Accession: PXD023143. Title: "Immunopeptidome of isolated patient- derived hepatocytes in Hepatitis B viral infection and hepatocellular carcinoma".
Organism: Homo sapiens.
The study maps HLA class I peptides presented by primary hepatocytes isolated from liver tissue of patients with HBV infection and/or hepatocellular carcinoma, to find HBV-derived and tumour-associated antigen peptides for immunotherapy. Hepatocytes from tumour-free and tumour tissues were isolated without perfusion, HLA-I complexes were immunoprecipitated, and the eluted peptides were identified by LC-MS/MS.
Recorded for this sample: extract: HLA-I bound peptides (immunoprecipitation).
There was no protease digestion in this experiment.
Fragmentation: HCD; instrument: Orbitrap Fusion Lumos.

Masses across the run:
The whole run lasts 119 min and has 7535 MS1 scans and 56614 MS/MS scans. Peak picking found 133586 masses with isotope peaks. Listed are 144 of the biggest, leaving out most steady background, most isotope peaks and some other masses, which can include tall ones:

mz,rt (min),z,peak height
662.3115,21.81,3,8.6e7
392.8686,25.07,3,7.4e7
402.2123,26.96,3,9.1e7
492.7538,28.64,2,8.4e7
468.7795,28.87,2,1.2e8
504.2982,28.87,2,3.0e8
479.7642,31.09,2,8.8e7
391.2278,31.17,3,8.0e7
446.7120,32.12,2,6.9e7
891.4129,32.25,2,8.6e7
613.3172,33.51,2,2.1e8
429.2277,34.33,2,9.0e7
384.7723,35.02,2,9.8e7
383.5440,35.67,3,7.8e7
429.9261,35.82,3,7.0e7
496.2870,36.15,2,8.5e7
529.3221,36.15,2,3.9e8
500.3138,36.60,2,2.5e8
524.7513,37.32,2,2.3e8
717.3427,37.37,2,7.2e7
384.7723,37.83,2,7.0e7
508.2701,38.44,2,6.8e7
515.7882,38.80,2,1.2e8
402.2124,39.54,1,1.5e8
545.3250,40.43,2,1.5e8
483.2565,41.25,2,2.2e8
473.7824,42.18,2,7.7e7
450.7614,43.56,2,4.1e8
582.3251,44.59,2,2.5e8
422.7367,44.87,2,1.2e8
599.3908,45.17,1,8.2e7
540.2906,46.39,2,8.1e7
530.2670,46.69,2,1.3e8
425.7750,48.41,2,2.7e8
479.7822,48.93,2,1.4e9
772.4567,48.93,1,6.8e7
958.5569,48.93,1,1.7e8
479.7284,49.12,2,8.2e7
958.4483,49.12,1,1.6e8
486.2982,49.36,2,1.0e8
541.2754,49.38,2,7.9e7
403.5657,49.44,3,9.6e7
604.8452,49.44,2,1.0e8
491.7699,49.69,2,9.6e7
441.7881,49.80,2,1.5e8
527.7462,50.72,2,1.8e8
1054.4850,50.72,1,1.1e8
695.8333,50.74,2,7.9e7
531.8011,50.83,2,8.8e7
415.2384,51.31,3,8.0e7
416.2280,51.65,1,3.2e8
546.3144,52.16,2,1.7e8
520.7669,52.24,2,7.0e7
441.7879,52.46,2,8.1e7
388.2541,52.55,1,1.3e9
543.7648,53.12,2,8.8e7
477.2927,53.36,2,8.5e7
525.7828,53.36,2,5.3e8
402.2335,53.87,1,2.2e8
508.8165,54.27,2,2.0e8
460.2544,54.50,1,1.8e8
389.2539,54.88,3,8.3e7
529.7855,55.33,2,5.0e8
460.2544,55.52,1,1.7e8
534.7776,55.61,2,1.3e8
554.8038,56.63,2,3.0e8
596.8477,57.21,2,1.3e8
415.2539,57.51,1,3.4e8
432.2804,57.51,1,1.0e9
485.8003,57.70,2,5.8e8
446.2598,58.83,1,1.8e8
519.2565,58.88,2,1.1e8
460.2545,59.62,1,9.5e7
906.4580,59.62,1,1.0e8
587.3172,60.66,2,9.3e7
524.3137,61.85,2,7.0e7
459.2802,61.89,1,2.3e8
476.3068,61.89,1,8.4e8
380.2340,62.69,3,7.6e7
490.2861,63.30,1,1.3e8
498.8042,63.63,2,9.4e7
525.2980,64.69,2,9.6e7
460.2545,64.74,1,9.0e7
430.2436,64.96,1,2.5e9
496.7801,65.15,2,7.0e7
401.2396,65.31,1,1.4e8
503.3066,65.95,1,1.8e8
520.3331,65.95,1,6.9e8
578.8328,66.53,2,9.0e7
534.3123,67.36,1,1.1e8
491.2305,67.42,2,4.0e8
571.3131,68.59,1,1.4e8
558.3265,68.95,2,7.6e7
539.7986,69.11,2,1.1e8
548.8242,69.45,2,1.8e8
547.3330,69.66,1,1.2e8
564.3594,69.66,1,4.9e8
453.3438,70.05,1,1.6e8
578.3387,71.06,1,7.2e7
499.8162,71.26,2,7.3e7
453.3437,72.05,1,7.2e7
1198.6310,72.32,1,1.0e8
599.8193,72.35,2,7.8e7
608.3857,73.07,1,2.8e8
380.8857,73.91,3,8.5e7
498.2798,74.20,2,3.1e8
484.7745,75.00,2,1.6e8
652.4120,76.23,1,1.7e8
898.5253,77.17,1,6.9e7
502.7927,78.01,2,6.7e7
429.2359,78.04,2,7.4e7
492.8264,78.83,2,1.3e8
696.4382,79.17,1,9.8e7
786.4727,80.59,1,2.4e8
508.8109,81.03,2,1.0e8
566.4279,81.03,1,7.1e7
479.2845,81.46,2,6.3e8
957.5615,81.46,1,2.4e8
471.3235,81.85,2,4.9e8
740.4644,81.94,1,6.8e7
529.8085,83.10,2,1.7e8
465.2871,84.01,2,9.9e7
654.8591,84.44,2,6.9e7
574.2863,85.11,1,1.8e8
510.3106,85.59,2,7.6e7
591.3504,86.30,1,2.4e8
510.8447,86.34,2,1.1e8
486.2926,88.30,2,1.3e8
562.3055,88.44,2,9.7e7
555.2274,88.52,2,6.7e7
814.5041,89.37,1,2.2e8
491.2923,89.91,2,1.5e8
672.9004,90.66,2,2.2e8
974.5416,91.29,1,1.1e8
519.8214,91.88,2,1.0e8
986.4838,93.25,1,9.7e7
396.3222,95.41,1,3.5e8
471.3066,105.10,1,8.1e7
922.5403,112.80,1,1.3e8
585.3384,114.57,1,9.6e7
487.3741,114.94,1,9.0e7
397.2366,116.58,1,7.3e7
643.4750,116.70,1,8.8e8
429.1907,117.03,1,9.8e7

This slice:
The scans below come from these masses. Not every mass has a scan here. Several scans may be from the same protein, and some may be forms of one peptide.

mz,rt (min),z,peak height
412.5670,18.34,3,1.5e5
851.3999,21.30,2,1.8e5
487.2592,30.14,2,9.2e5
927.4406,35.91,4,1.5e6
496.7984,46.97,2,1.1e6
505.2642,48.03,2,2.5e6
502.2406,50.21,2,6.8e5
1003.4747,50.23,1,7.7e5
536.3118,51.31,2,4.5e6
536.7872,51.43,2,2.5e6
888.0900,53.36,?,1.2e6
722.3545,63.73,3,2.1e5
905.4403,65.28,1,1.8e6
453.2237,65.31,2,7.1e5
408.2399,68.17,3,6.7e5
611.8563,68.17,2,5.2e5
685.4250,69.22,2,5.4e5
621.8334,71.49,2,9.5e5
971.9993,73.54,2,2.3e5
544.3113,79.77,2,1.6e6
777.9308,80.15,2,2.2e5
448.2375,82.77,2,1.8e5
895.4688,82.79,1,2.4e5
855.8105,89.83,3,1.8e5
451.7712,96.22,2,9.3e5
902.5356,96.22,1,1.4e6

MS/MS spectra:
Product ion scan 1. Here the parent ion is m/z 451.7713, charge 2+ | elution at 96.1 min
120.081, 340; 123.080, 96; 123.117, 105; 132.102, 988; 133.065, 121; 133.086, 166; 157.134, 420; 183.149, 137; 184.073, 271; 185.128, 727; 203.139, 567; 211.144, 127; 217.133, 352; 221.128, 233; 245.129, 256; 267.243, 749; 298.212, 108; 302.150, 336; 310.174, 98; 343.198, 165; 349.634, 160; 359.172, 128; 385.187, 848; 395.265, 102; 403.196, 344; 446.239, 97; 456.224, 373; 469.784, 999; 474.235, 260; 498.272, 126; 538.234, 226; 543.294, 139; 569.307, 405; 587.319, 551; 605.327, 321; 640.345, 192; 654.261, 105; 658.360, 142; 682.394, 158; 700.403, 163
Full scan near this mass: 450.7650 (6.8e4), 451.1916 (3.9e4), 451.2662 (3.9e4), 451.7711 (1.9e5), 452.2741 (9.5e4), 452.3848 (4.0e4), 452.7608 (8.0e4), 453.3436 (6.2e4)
Likeliest peptide: IAIPFGTAL
P(correct): 99%
Peak labels:
- 132.102: y1
- 203.139: y2
- 605.327: y6
- 185.128: b2
- 298.212: b3
- 395.265: b4
- 700.403: b7
- 343.198: y4-H2O
- 587.319: y6-H2O
- 682.394: b7-H2O
- 157.134: a2
- 302.150: int. PFG
- 403.196: int. PFGT
- 474.235: int. PFGTA
- 120.081: imm. F

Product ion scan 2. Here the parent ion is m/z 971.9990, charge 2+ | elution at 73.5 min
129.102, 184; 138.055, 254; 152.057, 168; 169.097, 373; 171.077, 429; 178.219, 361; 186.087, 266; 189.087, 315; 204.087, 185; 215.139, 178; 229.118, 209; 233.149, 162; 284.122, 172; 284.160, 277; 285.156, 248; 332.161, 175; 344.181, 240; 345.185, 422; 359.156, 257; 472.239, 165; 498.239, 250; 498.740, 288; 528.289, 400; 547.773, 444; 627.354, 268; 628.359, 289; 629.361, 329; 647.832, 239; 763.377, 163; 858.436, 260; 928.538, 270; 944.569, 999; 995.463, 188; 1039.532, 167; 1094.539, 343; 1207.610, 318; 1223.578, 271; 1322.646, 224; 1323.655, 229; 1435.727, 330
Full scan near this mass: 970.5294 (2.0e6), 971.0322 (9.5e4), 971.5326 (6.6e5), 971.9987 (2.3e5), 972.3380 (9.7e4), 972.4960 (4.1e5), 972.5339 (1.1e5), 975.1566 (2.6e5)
Likeliest peptide: LDPAYGQINHNVLSTSTL
P(correct): 90%
Peak labels:
- 233.149: y2
- 229.118: b2
- 858.436: b8
- 1223.578: b11
- 1322.646: b12
- 1435.727: b13
- 215.139: y2-H2O
- 1323.655: b12 13C

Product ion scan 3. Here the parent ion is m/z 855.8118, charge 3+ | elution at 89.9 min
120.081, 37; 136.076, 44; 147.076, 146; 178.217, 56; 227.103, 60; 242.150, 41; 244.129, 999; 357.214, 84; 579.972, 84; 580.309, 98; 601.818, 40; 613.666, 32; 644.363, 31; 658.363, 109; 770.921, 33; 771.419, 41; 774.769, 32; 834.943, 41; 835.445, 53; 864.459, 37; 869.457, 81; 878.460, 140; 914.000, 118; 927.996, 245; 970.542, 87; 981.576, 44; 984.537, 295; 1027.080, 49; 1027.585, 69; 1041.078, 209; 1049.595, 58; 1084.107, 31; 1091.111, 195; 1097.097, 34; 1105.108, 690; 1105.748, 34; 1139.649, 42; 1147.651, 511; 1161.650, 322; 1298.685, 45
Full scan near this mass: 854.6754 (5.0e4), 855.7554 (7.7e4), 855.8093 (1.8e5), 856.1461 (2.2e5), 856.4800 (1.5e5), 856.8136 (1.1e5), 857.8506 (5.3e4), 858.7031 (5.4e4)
Likeliest peptide: [-17.0265]-QLSRSRNITYLPAGQSVLLQLPQ
P(correct): 99%
Peak labels:
- 147.076: y1
- 244.129: y2
- 357.214: y3
- 1049.595: y19 2+
- 601.818: b10 2+
- 658.363: b11 2+
- 770.921: b14 2+
- 834.943: b15 2+
- 878.460: b16 2+
- 927.996: b17 2+
- 984.537: b18 2+
- 1041.078: b19 2+
- 1105.108: b20 2+
- 1161.650: b21 2+
- 227.103: y2-NH3
- 1298.685: b11-NH3
- 869.457: b16-H2O 2+
- 242.150: int. LQ
- 136.076: imm. Y
- 771.419: b14 2+ 13C
- 835.445: b15 2+ 13C

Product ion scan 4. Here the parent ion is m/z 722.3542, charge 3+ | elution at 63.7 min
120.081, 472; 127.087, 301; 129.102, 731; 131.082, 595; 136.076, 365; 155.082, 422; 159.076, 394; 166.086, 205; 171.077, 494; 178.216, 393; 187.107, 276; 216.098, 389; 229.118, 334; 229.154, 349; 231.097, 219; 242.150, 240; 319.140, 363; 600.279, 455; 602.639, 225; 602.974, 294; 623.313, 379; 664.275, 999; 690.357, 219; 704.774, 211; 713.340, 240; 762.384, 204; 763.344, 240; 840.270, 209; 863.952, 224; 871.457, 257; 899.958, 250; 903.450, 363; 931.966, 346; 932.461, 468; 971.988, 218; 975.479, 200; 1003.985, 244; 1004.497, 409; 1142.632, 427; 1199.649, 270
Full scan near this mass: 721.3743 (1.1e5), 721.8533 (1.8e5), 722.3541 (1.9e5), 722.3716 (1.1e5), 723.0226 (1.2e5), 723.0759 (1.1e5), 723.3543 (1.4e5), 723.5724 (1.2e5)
Likeliest peptide: SAGSGPGQYLQRSIVPTM[+15.9949]HY
P(correct): 90%
Peak labels:
- 319.140: y2
- 664.275: y5
- 763.344: y6
- 762.384: y12 2+
- 903.450: y15 2+
- 931.966: y16 2+
- 975.479: y17 2+
- 1003.985: y18 2+
- 159.076: b2
- 216.098: b3
- 600.279: y5-CH4SO
- 871.457: y15-CH4SO 2+
- 971.988: y18-CH4SO 2+
- 131.082: a2
- 136.076: imm. Y
- 932.461: y16 2+ 13C

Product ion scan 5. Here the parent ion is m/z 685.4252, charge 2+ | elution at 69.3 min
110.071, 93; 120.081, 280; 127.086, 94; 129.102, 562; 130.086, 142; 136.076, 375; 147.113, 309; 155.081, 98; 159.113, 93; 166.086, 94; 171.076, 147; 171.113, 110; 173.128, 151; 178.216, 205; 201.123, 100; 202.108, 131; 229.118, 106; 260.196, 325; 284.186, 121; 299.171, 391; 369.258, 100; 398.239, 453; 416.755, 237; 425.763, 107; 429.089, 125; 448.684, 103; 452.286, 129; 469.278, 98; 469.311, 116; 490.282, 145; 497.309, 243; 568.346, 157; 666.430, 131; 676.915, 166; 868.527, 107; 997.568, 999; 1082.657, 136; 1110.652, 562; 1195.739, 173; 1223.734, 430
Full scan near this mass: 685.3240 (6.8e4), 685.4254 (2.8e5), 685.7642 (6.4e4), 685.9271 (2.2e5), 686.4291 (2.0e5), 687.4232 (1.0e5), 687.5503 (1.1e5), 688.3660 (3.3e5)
Likeliest peptide: RVLPSITTEILK
P(correct): 99%
Peak labels:
- 147.113: y1
- 260.196: y2
- 369.258: b3
- 666.430: b6
- 868.527: b8
- 997.568: b9
- 1110.652: b10
- 1223.734: b11
- 129.102: y1-H2O
- 130.086: y1-NH3
- 1195.739: y11-H2O
- 425.763: b8-H2O 2+
- 490.282: b9-H2O 2+
- 1082.657: a10
- 676.915: parent-NH3 2+
- 173.128: int. SI-CO
- 201.123: int. SI

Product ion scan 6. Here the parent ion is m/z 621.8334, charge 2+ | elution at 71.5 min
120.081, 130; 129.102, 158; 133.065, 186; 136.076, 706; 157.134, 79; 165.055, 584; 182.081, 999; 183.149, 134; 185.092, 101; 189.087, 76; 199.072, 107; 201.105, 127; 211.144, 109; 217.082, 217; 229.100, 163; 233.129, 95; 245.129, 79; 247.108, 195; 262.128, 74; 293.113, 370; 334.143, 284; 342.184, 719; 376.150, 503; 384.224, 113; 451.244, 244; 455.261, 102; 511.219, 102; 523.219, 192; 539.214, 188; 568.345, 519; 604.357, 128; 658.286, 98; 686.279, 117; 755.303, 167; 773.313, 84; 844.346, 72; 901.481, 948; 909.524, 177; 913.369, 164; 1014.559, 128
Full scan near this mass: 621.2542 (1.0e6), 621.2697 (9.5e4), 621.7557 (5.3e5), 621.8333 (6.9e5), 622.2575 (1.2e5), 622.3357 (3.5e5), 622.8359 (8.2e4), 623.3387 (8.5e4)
Likeliest peptide: MPLPGTKALPSM
P(correct): 90%
Peak labels:
- 334.143: y3
- 901.481: y9
- 451.244: y9 2+
- 1014.559: y10
- 229.100: b2
- 342.184: b3
- 909.524: b9
- 455.261: b9 2+
- 201.105: a2
- 384.224: int. PGTK
- 568.345: int. PGTKAL

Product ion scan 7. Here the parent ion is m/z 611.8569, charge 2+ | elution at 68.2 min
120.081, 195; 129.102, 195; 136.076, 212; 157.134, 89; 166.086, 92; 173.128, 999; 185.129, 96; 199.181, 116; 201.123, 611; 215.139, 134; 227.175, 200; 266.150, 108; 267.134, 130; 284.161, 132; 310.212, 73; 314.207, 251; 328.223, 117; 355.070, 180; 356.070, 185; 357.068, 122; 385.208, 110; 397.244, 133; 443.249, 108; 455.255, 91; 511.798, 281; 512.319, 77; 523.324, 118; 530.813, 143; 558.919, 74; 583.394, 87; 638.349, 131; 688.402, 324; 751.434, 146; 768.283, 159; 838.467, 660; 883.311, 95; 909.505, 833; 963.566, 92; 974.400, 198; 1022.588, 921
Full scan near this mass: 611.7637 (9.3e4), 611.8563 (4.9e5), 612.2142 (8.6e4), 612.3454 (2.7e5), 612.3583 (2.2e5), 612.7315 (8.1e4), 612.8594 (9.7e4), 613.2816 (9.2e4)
Likeliest peptide: SILASLDTFKK
P(correct): 99%
Peak labels:
- 523.324: y4
- 638.349: y5
- 751.434: y6
- 838.467: y7
- 909.505: y8
- 455.255: y8 2+
- 1022.588: y9
- 511.798: y9 2+
- 201.123: b2
- 314.207: b3
- 129.102: y1-H2O
- 173.128: a2
- 157.134: int. LA-CO
- 185.129: int. LA
- 199.181: int. IL-CO
- 227.175: int. IL
- 120.081: imm. F

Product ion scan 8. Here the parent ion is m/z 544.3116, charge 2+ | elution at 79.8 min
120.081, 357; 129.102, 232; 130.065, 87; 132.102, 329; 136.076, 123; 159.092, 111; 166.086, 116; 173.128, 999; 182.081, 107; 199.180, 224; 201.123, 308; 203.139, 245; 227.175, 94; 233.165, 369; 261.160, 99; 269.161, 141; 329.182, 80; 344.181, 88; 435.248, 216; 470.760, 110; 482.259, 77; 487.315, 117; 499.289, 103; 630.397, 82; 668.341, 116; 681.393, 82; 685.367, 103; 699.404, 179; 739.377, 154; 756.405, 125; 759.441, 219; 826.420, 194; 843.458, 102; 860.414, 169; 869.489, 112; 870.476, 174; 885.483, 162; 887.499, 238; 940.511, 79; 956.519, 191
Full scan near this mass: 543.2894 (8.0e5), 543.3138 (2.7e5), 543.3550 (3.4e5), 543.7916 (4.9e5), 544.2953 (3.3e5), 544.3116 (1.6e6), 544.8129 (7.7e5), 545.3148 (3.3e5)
Likeliest peptide: SLQEKLWAI
P(correct): 99%
Peak labels:
- 132.102: y1
- 203.139: y2
- 630.397: y5
- 759.441: y6
- 887.499: y7
- 201.123: b2
- 329.182: b3
- 699.404: b6
- 885.483: b7
- 956.519: b8
- 869.489: y7-H2O
- 870.476: y7-NH3
- 435.248: y7-H2O 2+
- 681.393: b6-H2O
- 173.128: a2
- 499.289: int. LQEK
- 159.092: imm. W

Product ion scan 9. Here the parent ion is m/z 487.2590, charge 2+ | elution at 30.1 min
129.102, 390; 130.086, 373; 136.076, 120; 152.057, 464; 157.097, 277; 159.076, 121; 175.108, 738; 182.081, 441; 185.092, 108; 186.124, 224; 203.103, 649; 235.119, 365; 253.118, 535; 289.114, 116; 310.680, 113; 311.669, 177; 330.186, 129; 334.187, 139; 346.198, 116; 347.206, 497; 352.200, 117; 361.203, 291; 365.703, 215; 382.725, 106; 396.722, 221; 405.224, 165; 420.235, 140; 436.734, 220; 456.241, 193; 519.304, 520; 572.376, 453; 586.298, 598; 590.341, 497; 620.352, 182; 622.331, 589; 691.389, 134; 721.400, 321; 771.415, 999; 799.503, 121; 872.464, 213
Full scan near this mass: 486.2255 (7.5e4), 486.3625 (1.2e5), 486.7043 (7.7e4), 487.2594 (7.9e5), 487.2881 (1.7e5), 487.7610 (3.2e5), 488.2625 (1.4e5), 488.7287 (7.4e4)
Likeliest peptide: TTGKPHVAY
P(correct): 99%
Peak labels:
- 182.081: y1
- 253.118: y2
- 586.298: y5
- 771.415: y7
- 872.464: y8
- 436.734: y8 2+
- 203.103: b2
- 622.331: b6
- 311.669: b6 2+
- 721.400: b7
- 361.203: b7 2+
- 396.722: b8 2+
- 185.092: b2-H2O
- 352.200: b7-H2O 2+
- 175.108: a2
- 159.076: int. TG
- 186.124: int. GK
- 235.119: int. PH
- 334.187: int. PHV
- 405.224: int. PHVA
- 420.235: int. GKPH
- 136.076: imm. Y

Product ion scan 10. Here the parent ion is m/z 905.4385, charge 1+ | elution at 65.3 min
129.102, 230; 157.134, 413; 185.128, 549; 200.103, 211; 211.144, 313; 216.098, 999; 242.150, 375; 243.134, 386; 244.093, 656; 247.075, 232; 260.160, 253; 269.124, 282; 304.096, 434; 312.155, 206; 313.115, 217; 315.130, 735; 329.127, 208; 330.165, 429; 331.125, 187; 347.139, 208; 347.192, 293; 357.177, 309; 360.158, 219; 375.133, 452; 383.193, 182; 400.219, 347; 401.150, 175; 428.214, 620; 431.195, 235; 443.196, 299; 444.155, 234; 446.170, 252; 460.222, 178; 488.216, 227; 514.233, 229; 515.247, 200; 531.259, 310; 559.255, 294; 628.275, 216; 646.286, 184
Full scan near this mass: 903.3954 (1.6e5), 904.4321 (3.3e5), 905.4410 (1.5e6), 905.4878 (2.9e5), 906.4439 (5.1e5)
Likeliest peptide: ALMDGASQL
P(correct): 99%
Peak labels:
- 260.160: y2
- 347.192: y3
- 185.128: b2
- 431.195: b4
- 488.216: b5
- 559.255: b6
- 646.286: b7
- 242.150: y2-H2O
- 400.219: y4-H2O
- 628.275: b7-H2O
- 157.134: a2
- 460.222: a5
- 531.259: a6
- 216.098: int. GAS
- 244.093: int. DGA
- 304.096: int. MDG
- 331.125: int. DGAS
- 360.158: int. LMD
- 375.133: int. MDGA

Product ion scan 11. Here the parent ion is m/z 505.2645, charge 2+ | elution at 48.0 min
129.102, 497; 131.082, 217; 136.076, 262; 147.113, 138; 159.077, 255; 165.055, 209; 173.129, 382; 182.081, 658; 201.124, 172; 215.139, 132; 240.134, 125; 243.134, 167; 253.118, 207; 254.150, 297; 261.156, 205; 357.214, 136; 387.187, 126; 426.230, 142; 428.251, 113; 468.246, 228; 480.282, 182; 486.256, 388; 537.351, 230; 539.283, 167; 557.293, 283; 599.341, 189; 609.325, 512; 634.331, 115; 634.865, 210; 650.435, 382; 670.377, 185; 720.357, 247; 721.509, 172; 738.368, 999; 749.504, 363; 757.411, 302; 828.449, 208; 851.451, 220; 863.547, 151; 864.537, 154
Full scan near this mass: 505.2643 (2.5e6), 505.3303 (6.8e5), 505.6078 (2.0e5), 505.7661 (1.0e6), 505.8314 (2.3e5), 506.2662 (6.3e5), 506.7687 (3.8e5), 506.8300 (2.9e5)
Likeliest peptide: ASIEEKVAY
P(correct): 99%
Peak labels:
- 182.081: y1
- 253.118: y2
- 480.282: y4
- 609.325: y5
- 738.368: y6
- 851.451: y7
- 426.230: y7 2+
- 159.077: b2
- 757.411: b7
- 828.449: b8
- 720.357: y6-H2O
- 254.150: b3-H2O
- 131.082: a2
- 173.129: int. SI-CO
- 201.124: int. SI
- 215.139: int. IE-CO
- 243.134: int. IE
- 357.214: int. EKV
- 387.187: int. EEK
- 428.251: int. EKVA
- 486.256: int. EEKV
- 136.076: imm. Y

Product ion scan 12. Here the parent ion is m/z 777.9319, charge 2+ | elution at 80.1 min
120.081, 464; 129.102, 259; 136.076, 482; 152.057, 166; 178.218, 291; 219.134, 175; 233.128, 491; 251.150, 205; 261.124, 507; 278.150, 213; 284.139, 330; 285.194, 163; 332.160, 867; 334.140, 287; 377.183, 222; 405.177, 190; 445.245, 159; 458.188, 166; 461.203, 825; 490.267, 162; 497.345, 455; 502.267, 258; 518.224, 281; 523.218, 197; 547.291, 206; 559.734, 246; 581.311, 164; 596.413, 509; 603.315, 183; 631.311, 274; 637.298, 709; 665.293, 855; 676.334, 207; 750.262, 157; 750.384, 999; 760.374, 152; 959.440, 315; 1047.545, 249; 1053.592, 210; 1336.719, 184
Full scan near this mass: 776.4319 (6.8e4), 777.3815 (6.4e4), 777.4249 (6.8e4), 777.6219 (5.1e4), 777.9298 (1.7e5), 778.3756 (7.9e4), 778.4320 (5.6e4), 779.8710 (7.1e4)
Likeliest peptide: GKVLVVPTDGSPWLS
P(correct): 90%
Peak labels:
- 219.134: y2
- 502.267: y4
- 959.440: y9
- 285.194: b3
- 497.345: b5
- 596.413: b6
- 1053.592: b11
- 1336.719: b13

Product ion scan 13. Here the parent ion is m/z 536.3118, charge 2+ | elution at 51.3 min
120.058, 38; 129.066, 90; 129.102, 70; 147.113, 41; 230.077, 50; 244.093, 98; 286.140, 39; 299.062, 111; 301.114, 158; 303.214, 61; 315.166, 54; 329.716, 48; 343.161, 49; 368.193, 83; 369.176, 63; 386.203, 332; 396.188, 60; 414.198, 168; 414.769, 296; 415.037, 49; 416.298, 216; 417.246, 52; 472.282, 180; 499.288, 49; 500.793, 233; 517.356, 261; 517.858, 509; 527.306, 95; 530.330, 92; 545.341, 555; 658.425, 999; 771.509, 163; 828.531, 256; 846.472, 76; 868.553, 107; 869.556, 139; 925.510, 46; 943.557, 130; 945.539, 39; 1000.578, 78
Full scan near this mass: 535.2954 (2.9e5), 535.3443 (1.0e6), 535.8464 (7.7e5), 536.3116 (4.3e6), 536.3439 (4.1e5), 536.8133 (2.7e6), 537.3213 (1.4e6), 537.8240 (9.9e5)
Likeliest peptide: AGDGLIELRK
P(correct): 99%
Peak labels:
- 147.113: y1
- 303.214: y2
- 416.298: y3
- 545.341: y4
- 658.425: y5
- 329.716: y5 2+
- 771.509: y6
- 828.531: y7
- 414.769: y7 2+
- 943.557: y8
- 472.282: y8 2+
- 1000.578: y9
- 500.793: y9 2+
- 129.066: b2
- 244.093: b3
- 301.114: b4
- 414.198: b5
- 925.510: b9
- 129.102: y1-H2O
- 396.188: b5-H2O
- 386.203: a5
- 527.306: parent-H2O 2+
- 230.077: int. GDG
- 286.140: int. DGL
- 343.161: int. GDGL

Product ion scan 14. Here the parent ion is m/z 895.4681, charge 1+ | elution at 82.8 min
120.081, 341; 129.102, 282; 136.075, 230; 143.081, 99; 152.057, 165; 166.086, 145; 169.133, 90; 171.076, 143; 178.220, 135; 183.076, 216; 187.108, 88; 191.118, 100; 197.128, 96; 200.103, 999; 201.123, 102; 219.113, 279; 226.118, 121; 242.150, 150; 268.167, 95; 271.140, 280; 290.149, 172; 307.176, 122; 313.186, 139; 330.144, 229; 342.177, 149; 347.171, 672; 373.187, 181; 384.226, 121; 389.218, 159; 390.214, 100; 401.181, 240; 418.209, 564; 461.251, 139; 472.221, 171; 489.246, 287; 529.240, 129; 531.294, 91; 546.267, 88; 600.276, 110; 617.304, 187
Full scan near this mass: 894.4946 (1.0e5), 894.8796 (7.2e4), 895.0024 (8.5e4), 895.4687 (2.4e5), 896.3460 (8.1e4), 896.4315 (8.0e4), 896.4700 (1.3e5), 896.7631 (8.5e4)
Likeliest peptide: AQFAAQIF
P(correct): 99%
Peak labels:
- 166.086: y1
- 200.103: b2
- 347.171: b3
- 418.209: b4
- 489.246: b5
- 617.304: b6
- 389.218: y3-H2O
- 401.181: b4-NH3
- 472.221: b5-NH3
- 600.276: b6-NH3
- 390.214: a4
- 461.251: a5
- 143.081: int. AA
- 191.118: int. FA-CO
- 219.113: int. FA
- 242.150: int. QI
- 271.140: int. AAQ
- 290.149: int. FAA
- 313.186: int. AQI
- 384.226: int. AAQI
- 120.081: imm. F

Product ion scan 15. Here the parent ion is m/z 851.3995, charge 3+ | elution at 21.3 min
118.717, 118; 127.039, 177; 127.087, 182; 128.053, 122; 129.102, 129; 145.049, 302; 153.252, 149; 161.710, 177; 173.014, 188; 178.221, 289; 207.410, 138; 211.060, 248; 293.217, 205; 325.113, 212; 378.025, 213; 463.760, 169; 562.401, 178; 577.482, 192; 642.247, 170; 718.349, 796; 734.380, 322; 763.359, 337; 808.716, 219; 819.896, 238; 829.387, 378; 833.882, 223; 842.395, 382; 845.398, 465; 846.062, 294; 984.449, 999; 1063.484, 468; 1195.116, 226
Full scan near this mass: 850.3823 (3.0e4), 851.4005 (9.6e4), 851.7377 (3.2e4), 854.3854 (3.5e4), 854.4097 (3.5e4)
Likeliest peptide: none found

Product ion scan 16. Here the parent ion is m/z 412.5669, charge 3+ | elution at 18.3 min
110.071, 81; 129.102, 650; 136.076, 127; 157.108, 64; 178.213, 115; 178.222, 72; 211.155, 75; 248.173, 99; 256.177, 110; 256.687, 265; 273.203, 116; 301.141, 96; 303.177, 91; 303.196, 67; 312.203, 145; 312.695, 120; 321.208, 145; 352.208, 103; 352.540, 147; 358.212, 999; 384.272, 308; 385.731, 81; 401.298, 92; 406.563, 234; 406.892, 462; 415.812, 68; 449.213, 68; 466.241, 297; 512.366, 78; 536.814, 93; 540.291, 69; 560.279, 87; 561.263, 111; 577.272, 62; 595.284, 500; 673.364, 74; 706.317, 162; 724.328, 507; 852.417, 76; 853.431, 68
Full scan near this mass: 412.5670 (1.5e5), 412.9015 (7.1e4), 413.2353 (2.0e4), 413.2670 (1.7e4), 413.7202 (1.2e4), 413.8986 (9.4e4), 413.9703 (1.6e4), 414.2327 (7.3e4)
Likeliest peptide: RVKKEEQRY
P(correct): 99%
Peak labels:
- 466.241: y3
- 595.284: y4
- 724.328: y5
- 852.417: y6
- 540.291: y8 2+
- 256.177: b2
- 384.272: b3
- 512.366: b4
- 256.687: b4 2+
- 321.208: b5 2+
- 385.731: b6 2+
- 449.213: y3-NH3
- 577.272: y4-H2O
- 706.317: y5-H2O
- 248.173: b4-NH3 2+
- 312.203: b5-H2O 2+
- 312.695: b5-NH3 2+
- 406.563: parent-H2O 3+
- 406.892: parent-NH3 3+
- 136.076: imm. Y

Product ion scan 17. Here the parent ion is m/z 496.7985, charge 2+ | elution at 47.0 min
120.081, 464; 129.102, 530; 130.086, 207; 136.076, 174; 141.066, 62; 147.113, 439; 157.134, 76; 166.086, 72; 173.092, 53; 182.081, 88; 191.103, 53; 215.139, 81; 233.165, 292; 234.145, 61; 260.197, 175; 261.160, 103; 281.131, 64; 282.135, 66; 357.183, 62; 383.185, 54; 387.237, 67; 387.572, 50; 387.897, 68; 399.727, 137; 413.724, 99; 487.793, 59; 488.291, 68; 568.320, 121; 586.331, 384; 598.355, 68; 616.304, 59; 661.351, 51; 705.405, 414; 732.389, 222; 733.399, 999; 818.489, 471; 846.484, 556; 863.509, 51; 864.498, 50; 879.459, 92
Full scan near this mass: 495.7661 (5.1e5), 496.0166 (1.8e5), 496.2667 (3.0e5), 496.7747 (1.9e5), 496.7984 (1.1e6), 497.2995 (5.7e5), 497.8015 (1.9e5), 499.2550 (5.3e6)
Likeliest peptide: RIATGSFLK
P(correct): 90%
Peak labels:
- 147.113: y1
- 260.197: y2
- 586.331: b6
- 733.399: b7
- 846.484: b8
- 129.102: y1-H2O
- 130.086: y1-NH3
- 568.320: b6-H2O
- 705.405: a7
- 818.489: a8
- 487.793: parent-H2O 2+
- 173.092: int. AT
- 233.165: int. FL-CO
- 261.160: int. FL
- 120.081: imm. F
- 488.291: parent-H2O 2+ 13C

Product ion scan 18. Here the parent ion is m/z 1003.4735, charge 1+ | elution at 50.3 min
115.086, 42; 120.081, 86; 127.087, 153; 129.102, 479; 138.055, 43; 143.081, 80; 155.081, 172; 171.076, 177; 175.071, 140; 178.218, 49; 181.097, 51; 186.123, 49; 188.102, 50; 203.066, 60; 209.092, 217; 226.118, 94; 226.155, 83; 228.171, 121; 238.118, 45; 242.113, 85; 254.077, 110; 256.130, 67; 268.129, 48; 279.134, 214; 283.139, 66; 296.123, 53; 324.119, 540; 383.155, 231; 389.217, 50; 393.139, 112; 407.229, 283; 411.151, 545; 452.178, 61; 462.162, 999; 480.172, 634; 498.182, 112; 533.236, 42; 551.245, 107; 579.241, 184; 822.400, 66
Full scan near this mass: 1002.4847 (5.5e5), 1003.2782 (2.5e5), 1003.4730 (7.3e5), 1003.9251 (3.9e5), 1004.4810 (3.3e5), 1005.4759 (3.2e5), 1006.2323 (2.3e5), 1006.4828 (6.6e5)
Likeliest peptide: [-17.0265]-QPDSSVKPY
P(correct): 99%
Peak labels:
- 279.134: y2
- 407.229: y3
- 209.092: b2
- 324.119: b3
- 411.151: b4
- 498.182: b5
- 822.400: b8
- 389.217: y3-H2O
- 393.139: b4-H2O
- 480.172: b5-H2O
- 579.241: b6-H2O
- 181.097: a2
- 296.123: a3
- 383.155: a4
- 175.071: int. SS
- 203.066: int. DS
- 226.155: int. KP
- 228.171: int. VK

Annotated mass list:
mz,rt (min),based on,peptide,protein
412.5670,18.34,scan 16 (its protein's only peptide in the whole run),RVKKEEQRY,TACC2 (rests on one peptide)
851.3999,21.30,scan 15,unlabelled,-
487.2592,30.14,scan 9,TTGKPHVAY,YARS1
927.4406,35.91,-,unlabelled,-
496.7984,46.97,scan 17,RIATGSFLK,PAICS
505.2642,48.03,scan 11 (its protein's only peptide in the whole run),ASIEEKVAY,TMCC3 (rests on one peptide)
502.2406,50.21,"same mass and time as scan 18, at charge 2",[-17.0265]-QPDSSVKPY,FGB
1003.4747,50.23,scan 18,[-17.0265]-QPDSSVKPY,FGB
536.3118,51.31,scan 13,AGDGLIELRK,PHB1
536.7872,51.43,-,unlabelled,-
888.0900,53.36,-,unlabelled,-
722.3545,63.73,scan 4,SAGSGPGQYLQRSIVPTM[+15.9949]HY,CPT2
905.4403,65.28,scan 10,ALMDGASQL,FGB
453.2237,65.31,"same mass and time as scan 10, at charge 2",ALMDGASQL,FGB
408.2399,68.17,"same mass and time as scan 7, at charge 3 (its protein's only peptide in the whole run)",SILASLDTFKK,ACTR1B (or a close relative) (rests on one peptide)
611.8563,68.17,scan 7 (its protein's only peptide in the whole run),SILASLDTFKK,ACTR1B (or a close relative) (rests on one peptide)
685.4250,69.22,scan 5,RVLPSITTEILK,PHB1
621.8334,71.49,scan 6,MPLPGTKALPSM,SYNRG
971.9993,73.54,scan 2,LDPAYGQINHNVLSTSTL,CPT2
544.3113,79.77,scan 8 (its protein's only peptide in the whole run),SLQEKLWAI,PXMP4 (rests on one peptide)
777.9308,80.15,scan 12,GKVLVVPTDGSPWLS,UGT1A4
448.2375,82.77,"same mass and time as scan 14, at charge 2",AQFAAQIF,PAICS
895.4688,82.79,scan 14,AQFAAQIF,PAICS
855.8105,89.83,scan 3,[-17.0265]-QLSRSRNITYLPAGQSVLLQLPQ,PHB1
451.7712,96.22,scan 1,IAIPFGTAL,HERC4
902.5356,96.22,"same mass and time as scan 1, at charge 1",IAIPFGTAL,HERC4

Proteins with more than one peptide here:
- Scans 2 and 4: 2 peptides of Carnitine O-palmitoyltransferase 2, mitochondrial (CPT2, P23786). These scans cover residues 26-45 and 575-592 of its 658 residues.
- Scans 3, 5 and 13: 3 peptides of Prohibitin 1 (PHB1, P35232). These scans cover residues 117-128, 231-240 and 250-272 of its 272 residues.
- Scans 10 and 18: 2 peptides of Fibrinogen beta chain (FGB, P02675). These scans cover residues 258-266 and 382-390 of its 491 residues.
- Scans 14 and 17: 2 peptides of Bifunctional phosphoribosylaminoimidazole carboxylase/phosphoribosylaminoimidazole succinocarboxamide synthetase (PAICS, P22234). These scans cover residues 102-110 and 384-391 of its 425 residues.